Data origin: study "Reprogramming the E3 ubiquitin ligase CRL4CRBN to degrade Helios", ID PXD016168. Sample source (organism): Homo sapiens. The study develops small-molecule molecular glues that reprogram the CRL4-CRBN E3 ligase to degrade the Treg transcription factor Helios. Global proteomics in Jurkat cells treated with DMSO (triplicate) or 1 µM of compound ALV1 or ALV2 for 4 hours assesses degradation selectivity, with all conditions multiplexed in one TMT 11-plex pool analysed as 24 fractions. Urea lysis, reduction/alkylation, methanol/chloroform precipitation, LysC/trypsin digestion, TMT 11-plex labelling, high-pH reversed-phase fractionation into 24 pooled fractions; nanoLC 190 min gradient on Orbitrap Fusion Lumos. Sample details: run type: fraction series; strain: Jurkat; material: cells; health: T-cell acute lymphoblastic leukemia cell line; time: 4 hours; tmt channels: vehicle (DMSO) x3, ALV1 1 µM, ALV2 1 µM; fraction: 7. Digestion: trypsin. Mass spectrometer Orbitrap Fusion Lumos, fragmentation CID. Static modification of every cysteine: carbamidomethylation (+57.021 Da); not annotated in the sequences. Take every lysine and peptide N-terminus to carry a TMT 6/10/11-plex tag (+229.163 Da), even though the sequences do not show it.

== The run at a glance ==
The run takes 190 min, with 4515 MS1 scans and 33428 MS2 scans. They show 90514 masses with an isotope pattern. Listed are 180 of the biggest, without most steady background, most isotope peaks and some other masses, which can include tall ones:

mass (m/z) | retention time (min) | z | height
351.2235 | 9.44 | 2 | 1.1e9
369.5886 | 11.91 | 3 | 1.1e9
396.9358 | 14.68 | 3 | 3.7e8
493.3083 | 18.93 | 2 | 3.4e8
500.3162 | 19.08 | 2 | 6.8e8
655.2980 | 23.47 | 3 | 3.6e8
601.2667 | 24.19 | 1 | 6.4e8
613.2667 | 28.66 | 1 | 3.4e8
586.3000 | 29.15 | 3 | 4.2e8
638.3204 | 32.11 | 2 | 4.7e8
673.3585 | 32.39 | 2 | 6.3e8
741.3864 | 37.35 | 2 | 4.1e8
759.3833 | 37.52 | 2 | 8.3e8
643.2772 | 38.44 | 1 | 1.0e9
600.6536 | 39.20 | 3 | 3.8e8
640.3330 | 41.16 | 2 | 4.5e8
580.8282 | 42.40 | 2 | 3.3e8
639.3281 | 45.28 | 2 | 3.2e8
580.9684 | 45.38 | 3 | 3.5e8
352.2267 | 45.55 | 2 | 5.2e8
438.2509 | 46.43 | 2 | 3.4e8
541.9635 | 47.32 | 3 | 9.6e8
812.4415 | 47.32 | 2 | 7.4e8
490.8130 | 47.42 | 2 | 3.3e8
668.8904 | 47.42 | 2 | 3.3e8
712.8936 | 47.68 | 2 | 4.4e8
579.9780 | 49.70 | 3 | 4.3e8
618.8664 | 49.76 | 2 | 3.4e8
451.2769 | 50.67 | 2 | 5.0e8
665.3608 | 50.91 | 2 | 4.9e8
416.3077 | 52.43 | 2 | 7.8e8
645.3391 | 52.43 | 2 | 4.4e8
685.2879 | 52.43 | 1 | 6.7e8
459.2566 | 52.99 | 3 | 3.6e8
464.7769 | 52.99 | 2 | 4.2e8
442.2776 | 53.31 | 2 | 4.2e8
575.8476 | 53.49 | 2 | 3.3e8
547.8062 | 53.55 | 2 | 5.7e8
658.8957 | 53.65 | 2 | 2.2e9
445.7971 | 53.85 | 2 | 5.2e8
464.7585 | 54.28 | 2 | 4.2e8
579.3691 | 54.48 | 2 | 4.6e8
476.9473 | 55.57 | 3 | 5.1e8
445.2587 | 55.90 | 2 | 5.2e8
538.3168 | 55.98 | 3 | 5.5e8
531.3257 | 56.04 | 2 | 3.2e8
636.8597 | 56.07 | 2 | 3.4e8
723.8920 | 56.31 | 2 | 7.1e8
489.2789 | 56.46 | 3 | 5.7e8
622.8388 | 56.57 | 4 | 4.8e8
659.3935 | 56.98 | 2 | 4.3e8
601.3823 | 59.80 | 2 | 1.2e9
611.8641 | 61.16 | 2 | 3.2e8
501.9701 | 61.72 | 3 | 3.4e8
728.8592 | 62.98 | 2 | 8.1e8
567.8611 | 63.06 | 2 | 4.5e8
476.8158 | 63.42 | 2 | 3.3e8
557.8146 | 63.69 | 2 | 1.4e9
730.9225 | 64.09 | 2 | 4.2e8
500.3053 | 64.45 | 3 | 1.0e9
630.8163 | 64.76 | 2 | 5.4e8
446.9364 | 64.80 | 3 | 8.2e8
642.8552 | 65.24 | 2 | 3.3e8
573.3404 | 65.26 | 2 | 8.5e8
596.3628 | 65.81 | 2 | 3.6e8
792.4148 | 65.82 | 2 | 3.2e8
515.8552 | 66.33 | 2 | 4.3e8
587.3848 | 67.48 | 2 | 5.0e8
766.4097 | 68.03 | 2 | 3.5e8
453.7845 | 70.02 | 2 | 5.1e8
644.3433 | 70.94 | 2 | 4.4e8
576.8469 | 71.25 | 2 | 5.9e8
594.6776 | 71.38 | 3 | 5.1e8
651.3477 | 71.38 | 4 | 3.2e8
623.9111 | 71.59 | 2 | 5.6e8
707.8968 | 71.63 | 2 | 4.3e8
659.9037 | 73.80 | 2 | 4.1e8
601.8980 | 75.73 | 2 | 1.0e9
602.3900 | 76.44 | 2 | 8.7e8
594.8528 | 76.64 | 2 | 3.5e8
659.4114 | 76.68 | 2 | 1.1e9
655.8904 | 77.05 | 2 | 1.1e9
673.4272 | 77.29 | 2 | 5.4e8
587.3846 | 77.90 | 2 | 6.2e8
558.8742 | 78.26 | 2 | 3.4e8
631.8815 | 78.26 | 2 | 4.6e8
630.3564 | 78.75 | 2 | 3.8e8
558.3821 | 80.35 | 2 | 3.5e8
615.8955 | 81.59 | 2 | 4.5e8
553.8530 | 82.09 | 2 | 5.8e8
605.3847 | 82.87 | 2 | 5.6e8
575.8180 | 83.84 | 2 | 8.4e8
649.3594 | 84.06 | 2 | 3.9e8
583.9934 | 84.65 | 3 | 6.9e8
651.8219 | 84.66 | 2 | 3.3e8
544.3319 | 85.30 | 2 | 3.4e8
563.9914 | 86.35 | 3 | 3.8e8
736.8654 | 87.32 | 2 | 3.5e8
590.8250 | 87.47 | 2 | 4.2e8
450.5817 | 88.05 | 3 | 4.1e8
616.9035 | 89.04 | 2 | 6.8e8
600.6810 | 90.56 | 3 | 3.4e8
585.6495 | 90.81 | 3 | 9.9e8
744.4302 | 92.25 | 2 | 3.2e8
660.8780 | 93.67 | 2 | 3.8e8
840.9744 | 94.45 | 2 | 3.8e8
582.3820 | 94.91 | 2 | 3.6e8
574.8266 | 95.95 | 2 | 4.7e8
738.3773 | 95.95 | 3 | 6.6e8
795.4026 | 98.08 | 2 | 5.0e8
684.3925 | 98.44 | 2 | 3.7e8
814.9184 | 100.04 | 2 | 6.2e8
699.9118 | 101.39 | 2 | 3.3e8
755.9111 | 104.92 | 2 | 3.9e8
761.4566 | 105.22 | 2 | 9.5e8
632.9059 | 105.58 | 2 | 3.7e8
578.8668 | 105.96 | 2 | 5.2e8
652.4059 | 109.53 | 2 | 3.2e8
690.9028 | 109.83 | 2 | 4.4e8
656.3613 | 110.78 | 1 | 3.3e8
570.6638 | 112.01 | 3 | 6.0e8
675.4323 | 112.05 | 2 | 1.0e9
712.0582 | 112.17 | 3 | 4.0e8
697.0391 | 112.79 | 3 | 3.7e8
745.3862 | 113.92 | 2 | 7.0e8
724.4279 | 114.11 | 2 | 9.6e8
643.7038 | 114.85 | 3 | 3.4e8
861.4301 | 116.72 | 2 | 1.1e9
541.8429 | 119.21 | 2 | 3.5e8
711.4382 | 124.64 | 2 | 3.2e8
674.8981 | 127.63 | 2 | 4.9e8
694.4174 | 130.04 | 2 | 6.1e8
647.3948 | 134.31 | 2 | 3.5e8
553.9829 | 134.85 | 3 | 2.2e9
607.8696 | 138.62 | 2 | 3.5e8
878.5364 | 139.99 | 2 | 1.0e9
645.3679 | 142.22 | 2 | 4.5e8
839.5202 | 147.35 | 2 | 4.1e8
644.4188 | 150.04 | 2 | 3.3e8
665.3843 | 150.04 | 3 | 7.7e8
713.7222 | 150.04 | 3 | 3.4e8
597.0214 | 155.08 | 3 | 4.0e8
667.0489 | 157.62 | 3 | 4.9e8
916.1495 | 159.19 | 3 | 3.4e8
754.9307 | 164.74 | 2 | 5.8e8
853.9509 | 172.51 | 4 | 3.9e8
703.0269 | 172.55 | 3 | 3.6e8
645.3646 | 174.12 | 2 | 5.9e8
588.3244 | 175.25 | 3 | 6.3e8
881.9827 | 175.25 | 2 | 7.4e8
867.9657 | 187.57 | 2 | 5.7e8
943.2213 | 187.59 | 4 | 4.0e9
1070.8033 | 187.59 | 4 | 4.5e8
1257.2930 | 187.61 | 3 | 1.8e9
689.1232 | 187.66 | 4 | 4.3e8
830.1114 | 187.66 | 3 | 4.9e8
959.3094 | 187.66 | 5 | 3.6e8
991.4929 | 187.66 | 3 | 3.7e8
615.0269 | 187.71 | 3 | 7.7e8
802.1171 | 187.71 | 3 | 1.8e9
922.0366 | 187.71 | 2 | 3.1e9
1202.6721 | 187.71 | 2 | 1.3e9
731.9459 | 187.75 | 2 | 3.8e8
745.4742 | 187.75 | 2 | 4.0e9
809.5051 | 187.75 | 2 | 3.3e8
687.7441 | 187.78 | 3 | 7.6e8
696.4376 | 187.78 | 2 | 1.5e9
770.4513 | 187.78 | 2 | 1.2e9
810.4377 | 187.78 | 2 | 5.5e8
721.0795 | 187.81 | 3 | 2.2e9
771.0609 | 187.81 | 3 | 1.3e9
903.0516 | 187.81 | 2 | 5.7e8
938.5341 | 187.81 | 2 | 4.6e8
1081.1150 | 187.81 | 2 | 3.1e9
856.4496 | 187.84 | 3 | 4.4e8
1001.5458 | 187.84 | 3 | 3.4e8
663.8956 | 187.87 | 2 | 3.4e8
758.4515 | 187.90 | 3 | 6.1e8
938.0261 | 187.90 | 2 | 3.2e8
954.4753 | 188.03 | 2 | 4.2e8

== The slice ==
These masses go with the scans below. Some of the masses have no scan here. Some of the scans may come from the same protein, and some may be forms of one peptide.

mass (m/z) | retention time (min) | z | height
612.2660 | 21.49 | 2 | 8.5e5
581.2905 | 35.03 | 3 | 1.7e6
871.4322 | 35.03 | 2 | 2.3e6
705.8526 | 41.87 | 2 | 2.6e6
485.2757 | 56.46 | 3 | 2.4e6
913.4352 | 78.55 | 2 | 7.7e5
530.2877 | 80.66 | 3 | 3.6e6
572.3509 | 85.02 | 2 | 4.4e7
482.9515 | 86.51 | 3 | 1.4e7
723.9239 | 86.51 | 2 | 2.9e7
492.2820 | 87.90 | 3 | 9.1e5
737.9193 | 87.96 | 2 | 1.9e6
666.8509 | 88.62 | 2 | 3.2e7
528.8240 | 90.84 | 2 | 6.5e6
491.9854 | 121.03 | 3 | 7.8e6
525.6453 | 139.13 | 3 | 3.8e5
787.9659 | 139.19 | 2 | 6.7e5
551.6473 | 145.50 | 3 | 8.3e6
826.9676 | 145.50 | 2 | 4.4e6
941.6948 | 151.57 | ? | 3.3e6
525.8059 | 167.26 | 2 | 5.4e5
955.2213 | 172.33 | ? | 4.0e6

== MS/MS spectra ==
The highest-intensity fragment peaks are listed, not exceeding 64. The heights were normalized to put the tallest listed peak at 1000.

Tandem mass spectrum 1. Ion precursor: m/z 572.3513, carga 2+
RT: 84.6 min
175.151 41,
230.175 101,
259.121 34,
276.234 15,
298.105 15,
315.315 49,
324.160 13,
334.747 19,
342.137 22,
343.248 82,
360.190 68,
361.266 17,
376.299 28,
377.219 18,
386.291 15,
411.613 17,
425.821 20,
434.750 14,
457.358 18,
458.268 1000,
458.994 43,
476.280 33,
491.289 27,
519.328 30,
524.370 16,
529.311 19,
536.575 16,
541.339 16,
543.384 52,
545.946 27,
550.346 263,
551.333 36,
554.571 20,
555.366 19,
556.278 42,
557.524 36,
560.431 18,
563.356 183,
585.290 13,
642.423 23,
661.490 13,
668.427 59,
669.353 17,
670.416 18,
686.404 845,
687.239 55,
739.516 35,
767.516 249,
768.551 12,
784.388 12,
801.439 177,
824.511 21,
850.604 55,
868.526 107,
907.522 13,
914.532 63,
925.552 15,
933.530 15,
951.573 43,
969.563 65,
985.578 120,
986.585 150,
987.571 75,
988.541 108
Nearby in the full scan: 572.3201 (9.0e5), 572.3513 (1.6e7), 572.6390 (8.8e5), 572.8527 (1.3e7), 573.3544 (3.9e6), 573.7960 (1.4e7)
Call: LDLPVTTR
Chance of being right: 98%
Other candidates: n/a
From: Rho guanine nucleotide exchange factor 2 (ARHGEF2, Q92974)
Peak assignments: 377.219 y3; 476.280 y4; 686.404 y6; 801.439 y7; 343.248 b1; 458.268 b2; 668.427 b4; 767.516 b5; 868.526 b6; 969.563 b7; 360.190 y3-NH3; 784.388 y7-NH3; 951.573 b7-H2O; 543.384 a3; 563.356 precursor-H2O(2+)

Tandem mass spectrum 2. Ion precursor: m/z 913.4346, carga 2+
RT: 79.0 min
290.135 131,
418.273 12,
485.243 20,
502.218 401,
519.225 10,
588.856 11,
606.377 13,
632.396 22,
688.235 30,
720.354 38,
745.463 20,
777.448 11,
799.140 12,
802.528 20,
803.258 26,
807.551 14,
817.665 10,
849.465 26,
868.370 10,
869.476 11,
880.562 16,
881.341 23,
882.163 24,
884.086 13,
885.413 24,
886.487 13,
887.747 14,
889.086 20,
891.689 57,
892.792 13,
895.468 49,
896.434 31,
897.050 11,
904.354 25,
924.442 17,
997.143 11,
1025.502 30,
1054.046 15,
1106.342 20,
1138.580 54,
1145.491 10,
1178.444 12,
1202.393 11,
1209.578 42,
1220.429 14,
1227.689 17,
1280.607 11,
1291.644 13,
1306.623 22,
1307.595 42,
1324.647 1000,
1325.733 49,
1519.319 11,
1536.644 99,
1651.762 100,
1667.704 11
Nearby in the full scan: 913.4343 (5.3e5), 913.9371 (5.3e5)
Call: GMTSNGFTIADPDDR
Chance of being right: 99%
Other candidates: n/a
From: RNA-binding protein RO60 (RO60, P10155)
Peak assignments: 290.135 y2; 502.218 y4; 1307.595 y12; 720.354 b5; 924.442 b7; 1025.502 b8; 1138.580 b9; 1209.578 b10; 1324.647 b11; 1651.762 b14; 885.413 y8-NH3; 1306.623 b11-H2O

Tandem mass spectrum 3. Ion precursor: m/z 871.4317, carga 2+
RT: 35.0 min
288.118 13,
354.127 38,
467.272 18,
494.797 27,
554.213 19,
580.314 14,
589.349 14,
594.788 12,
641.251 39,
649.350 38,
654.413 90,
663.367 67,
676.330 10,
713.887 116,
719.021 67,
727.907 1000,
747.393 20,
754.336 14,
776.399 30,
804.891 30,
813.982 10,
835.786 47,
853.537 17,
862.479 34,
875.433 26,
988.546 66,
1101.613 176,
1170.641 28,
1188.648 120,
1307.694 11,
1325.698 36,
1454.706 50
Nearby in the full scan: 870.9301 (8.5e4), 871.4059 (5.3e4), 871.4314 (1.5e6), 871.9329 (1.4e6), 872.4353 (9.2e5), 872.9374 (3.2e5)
Call: SSGQSAQLLSHEPGD
Chance of being right: 99%
Other candidates: n/a
From: Nuclear pore complex protein Nup93 (NUP93, Q8N1F7)
Peak assignments: 288.118 y3; 554.213 y5; 641.251 y6; 754.336 y7; 676.330 b5; 747.393 b6; 875.433 b7; 988.546 b8; 1101.613 b9; 1188.648 b10; 1325.698 b11; 663.367 b11(2+); 1454.706 b12; 776.399 b13(2+); 804.891 b14(2+); 1170.641 b10-H2O; 1307.694 b11-H2O

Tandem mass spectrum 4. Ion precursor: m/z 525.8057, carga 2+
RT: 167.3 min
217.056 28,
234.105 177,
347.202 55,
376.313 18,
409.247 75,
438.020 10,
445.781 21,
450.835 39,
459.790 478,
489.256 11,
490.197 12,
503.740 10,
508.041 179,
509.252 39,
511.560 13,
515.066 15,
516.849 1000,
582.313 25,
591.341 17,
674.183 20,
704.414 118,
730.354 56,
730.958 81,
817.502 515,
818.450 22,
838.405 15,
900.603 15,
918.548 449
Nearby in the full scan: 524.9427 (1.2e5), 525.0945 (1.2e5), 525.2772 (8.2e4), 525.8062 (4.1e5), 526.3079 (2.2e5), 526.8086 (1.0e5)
Call: FVDILTN
Chance of being right: 98%
Other candidates: n/a
From: Isoleucine--tRNA ligase, cytoplasmic (IARS1, P41252)
Peak assignments: 234.105 y2; 347.202 y3; 591.341 b3; 704.414 b4; 817.502 b5; 918.548 b6

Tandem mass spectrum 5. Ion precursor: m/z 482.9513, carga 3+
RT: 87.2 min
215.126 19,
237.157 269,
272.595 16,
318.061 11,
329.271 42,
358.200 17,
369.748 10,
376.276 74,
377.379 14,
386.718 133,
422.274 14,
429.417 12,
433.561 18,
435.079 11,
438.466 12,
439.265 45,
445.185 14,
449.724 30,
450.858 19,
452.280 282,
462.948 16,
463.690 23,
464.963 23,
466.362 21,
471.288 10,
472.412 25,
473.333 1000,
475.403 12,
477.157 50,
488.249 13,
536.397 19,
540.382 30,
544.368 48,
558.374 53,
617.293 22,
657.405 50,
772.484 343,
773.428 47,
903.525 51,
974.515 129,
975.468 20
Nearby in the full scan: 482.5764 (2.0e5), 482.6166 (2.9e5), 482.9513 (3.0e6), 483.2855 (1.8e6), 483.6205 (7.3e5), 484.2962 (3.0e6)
Call: QSLVDMAPK
Chance of being right: 99%
Other candidates: n/a
From: DNA-directed RNA polymerases I, II, and III subunit RPABC1 (POLR2E, P19388)
Peak assignments: 376.276 y1; 473.333 y2; 544.368 y3; 657.405 b4; 974.515 b7; 386.718 y5-H2O(2+)

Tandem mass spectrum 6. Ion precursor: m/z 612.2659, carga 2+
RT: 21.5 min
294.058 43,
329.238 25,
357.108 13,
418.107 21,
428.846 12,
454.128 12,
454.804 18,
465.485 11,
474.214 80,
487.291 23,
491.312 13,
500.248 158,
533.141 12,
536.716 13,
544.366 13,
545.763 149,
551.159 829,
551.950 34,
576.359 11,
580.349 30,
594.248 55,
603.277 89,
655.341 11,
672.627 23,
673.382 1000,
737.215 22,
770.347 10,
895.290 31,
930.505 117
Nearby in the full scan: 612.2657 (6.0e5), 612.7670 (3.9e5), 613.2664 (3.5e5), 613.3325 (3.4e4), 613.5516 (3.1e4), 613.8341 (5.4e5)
Call: not identified

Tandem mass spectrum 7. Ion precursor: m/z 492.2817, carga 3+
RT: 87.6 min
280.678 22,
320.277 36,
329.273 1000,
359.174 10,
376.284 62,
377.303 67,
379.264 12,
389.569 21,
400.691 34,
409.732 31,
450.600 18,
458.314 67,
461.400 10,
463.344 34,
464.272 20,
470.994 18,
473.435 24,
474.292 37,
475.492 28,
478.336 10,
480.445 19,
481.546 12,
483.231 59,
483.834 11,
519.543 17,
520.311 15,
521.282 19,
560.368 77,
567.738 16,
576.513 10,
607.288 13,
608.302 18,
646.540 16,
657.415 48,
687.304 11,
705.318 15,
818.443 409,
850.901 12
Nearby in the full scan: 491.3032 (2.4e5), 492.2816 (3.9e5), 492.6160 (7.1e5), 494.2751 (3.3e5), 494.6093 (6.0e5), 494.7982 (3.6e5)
Call: SWDSLPPSK
Chance of being right: 95%
Other candidates: n/a
From: Breast cancer metastasis-suppressor 1 (BRMS1, Q9HCU9)
Peak assignments: 376.284 y1; 560.368 y3; 280.678 y3(2+); 657.415 y4; 705.318 b4; 818.443 b5; 687.304 b4-H2O

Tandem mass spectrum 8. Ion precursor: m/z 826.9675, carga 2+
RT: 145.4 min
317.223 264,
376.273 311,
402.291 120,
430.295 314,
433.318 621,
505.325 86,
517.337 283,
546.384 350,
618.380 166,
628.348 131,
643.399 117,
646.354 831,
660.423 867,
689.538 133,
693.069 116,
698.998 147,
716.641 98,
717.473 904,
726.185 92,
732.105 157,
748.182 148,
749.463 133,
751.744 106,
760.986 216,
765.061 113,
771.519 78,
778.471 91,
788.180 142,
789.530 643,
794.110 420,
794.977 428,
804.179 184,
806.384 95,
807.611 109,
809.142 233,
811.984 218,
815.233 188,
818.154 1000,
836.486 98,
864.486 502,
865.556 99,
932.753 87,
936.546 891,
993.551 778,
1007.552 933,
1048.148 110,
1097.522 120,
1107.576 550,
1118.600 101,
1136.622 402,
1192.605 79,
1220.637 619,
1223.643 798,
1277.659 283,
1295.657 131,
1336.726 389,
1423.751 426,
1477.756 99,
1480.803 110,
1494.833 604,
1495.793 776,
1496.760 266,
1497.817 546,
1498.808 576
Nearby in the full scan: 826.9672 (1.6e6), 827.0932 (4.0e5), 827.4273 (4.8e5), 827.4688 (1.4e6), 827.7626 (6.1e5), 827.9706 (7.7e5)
Call: SLSEAFENLGK
Chance of being right: 99%
Other candidates: n/a
From: Holliday junction recognition protein (HJURP, Q8NCD3)
Peak assignments: 376.273 y1; 546.384 y3; 660.423 y4; 936.546 y6; 1007.552 y7; 1136.622 y8; 1223.643 y9; 1336.726 y10; 430.295 b2; 517.337 b3; 646.354 b4; 864.486 b6; 1107.576 b8; 1220.637 b9; 1277.659 b10; 643.399 y4-NH3; 1118.600 y8-H2O; 628.348 b4-H2O; 402.291 a2

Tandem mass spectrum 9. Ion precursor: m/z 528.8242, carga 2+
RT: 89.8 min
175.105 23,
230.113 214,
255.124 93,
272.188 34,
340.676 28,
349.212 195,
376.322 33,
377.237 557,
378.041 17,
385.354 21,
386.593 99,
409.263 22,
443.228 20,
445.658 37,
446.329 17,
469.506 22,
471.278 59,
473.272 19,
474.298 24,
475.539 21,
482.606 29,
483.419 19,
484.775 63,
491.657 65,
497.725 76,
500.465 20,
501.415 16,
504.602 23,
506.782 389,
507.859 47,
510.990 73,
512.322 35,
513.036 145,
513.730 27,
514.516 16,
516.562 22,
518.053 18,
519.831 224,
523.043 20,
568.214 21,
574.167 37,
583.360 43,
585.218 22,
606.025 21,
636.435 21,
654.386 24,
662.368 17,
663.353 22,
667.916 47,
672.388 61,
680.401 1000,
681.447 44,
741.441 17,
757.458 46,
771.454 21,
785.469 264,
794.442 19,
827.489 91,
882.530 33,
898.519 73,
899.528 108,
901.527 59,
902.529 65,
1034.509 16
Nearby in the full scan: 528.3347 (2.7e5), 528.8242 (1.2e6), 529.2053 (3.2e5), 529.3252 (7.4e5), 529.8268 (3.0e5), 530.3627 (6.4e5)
Call: FPPTLPR
Chance of being right: 98%
Other candidates: n/a
From: WD repeat and HMG-box DNA-binding protein 1 (WDHD1, O75717)
Peak assignments: 583.360 y5; 680.401 y6; 377.237 b1; 474.298 b2; 672.388 b4; 785.469 b5; 882.530 b6; 654.386 b4-H2O; 519.831 precursor-H2O(2+)

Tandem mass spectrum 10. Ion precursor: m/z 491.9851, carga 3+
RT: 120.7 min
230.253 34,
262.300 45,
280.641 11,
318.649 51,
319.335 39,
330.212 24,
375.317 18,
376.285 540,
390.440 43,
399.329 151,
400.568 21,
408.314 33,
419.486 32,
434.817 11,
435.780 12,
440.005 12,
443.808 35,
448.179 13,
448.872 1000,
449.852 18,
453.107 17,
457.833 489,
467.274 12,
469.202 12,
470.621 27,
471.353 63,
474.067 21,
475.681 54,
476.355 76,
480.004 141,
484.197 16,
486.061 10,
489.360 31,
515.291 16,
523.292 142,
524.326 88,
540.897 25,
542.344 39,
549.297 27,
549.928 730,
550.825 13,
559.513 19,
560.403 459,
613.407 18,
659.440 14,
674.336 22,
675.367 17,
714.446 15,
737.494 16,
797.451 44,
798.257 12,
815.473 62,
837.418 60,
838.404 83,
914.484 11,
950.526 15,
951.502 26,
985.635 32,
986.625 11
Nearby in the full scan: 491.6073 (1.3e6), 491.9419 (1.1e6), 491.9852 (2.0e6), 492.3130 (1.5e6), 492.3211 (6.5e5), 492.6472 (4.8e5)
Call: VNGLTTVALK
Chance of being right: 99%
Other candidates: n/a
From: Transcriptional repressor p66-alpha (GATAD2A, Q86YP4)
Peak assignments: 376.285 y1; 489.360 y2; 560.403 y3; 659.440 y4; 613.407 b4; 714.446 b5; 815.473 b6; 985.635 b8; 471.353 y2-H2O; 797.451 b6-H2O; 986.625 b8 M+1

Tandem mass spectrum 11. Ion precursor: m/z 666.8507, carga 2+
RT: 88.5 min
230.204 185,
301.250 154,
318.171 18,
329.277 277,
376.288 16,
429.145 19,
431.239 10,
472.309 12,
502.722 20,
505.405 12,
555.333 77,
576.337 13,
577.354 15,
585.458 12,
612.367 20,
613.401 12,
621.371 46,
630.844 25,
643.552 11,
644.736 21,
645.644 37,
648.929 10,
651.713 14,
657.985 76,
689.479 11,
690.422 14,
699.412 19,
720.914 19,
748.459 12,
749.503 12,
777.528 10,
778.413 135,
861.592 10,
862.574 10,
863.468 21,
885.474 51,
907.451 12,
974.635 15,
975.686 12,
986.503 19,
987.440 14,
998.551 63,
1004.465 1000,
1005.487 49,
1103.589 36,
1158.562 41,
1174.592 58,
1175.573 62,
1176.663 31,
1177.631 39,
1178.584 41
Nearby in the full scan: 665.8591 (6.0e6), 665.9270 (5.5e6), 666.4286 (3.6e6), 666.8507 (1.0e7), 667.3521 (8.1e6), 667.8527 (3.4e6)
Call: VPEGSWLCR
Chance of being right: 99%
Other candidates: n/a
From: Protein Jade-1 (JADE1, Q6IE81) (or a close relative)
Peak assignments: 1004.465 y8; 502.722 y8(2+); 555.333 b3; 612.367 b4; 699.412 b5; 885.474 b6; 998.551 b7; 1158.562 b8; 987.440 y8-NH3; 301.250 a1

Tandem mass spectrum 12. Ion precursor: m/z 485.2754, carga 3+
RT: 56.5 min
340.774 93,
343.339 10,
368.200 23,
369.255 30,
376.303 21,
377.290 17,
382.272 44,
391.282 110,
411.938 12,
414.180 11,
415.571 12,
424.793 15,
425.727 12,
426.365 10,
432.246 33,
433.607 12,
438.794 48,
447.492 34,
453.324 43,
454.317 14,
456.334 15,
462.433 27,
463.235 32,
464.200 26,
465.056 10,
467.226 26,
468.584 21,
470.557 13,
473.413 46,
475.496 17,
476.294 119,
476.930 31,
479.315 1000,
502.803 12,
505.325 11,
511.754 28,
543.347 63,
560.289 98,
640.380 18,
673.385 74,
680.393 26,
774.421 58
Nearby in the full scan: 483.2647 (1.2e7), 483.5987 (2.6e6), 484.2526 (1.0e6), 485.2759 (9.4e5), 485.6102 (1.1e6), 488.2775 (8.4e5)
Call: AIEHTLQWAR
Chance of being right: 90%
Other candidates: AIEHTIQWAR, probability 10%
From: Ubiquitin-like modifier-activating enzyme 1 (UBA1, P22314) (or a close relative)
Peak assignments, taking the likeliest candidate: 432.246 y3; 560.289 y4; 673.385 y5; 774.421 y6; 543.347 b3; 680.393 b4; 640.380 b9(2+); 511.754 y8-H2O(2+); 502.803 b7-H2O(2+)

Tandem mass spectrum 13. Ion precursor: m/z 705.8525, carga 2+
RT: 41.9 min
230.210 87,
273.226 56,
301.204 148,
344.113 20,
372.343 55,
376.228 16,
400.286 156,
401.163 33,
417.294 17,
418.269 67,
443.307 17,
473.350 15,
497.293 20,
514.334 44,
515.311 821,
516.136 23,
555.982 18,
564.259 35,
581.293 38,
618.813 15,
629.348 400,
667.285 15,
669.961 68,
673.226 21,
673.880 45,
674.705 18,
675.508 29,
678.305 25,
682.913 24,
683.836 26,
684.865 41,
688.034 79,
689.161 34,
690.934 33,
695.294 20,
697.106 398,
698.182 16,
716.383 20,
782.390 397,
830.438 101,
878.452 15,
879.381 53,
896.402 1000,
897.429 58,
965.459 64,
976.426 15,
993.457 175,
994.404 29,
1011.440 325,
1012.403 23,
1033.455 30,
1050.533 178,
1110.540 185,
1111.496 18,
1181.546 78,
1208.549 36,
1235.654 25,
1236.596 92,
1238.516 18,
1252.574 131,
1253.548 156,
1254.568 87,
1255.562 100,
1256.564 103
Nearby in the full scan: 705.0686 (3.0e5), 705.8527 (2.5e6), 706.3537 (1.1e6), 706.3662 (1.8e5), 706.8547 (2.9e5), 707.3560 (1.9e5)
Call: AVN(+0.98)NSNYGWR
Chance of being right: 90%
Other candidates: AVNN(+0.98)SNYGWR, probability 10%
From: THO complex subunit 1 (THOC1, Q96FV9)
Peak assignments, taking the likeliest candidate: 581.293 y4; 782.390 y6; 896.402 y7; 1011.440 y8; 1110.540 y9; 301.204 b1; 400.286 b2; 515.311 b3; 629.348 b4; 716.383 b5; 830.438 b6; 993.457 b7; 1050.533 b8; 1236.596 b9; 564.259 y4-NH3; 678.305 y5-NH3; 879.381 y7-NH3; 994.404 y8-NH3; 497.293 b3-H2O; 976.426 b7-NH3; 1033.455 b8-NH3; 273.226 a1

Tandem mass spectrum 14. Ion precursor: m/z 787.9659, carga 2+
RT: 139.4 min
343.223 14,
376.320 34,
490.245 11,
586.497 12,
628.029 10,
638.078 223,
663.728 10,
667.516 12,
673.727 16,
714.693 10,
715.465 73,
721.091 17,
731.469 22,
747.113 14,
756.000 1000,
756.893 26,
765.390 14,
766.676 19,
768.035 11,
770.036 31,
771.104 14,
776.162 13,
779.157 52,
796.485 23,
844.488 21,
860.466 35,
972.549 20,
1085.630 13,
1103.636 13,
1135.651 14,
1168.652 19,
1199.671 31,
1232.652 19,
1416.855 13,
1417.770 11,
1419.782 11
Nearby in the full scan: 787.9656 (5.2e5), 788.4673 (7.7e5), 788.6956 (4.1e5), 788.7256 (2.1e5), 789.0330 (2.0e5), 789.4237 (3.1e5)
Call: LM(+15.99)LQEPLEK
Chance of being right: 90%
Other candidates: n/a
From: Cytochrome c oxidase assembly protein COX19 (COX19, Q49B96)
Peak assignments: 844.488 y5; 972.549 y6; 1085.630 y7; 1232.652 y8; 860.466 b5; 1168.652 y8-CH4SO; 1135.651 b8-CH4SO

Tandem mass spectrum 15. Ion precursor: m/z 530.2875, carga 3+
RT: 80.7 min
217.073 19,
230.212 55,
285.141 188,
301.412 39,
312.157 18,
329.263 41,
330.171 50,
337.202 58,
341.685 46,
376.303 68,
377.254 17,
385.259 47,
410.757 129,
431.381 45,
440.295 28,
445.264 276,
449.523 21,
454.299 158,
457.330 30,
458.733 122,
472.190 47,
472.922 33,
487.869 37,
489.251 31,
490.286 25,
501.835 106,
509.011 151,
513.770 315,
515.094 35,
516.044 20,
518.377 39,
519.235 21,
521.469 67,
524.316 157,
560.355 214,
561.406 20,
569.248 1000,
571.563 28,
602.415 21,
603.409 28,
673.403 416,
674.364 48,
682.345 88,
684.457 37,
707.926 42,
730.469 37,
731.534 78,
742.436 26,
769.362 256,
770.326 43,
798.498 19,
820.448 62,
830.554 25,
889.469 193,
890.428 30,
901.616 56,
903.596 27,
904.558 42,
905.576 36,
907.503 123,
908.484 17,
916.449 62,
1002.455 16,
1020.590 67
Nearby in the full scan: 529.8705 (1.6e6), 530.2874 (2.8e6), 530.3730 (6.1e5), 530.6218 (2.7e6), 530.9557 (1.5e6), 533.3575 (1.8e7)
Call: TTQLFSLPCHR
Chance of being right: 99%
Other candidates: n/a
From: Ataxin-1-like (ATXN1L, P0C7T5)
Peak assignments: 472.190 y3; 569.248 y4; 285.141 y4(2+); 682.345 y5; 341.685 y5(2+); 769.362 y6; 916.449 y7; 458.733 y7(2+); 673.403 b4; 820.448 b5; 907.503 b6; 1020.590 b7; 889.469 b6-H2O

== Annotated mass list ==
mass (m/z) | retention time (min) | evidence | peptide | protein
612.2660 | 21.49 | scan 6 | unknown | -
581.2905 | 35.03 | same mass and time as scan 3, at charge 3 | SSGQSAQLLSHEPGD | NUP93
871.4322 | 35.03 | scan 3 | SSGQSAQLLSHEPGD | NUP93
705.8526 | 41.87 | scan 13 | AVN(+0.98)NSNYGWR (site uncertain) | THOC1
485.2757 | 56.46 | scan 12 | AIEHTLQWAR | UBA1 (or a close relative)
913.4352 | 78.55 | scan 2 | GMTSNGFTIADPDDR | RO60
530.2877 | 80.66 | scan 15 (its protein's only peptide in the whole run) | TTQLFSLPCHR | ATXN1L (rests on one peptide)
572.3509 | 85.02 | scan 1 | LDLPVTTR | ARHGEF2
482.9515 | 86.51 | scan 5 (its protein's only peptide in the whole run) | QSLVDMAPK | POLR2E (rests on one peptide)
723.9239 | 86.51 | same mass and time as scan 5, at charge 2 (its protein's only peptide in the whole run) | QSLVDMAPK | POLR2E (rests on one peptide)
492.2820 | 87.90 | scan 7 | SWDSLPPSK | BRMS1
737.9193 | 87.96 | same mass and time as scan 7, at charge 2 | SWDSLPPSK | BRMS1
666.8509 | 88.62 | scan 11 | VPEGSWLCR | JADE1 (or a close relative)
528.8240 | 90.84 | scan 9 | FPPTLPR | WDHD1
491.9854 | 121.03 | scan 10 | VNGLTTVALK | GATAD2A
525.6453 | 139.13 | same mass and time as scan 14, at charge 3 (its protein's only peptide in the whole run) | LM(+15.99)LQEPLEK | COX19 (rests on one peptide)
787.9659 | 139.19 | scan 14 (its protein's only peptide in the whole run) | LM(+15.99)LQEPLEK | COX19 (rests on one peptide)
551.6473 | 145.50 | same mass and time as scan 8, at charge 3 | SLSEAFENLGK | HJURP
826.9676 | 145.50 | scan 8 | SLSEAFENLGK | HJURP
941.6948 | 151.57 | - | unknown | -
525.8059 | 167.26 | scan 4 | FVDILTN | IARS1
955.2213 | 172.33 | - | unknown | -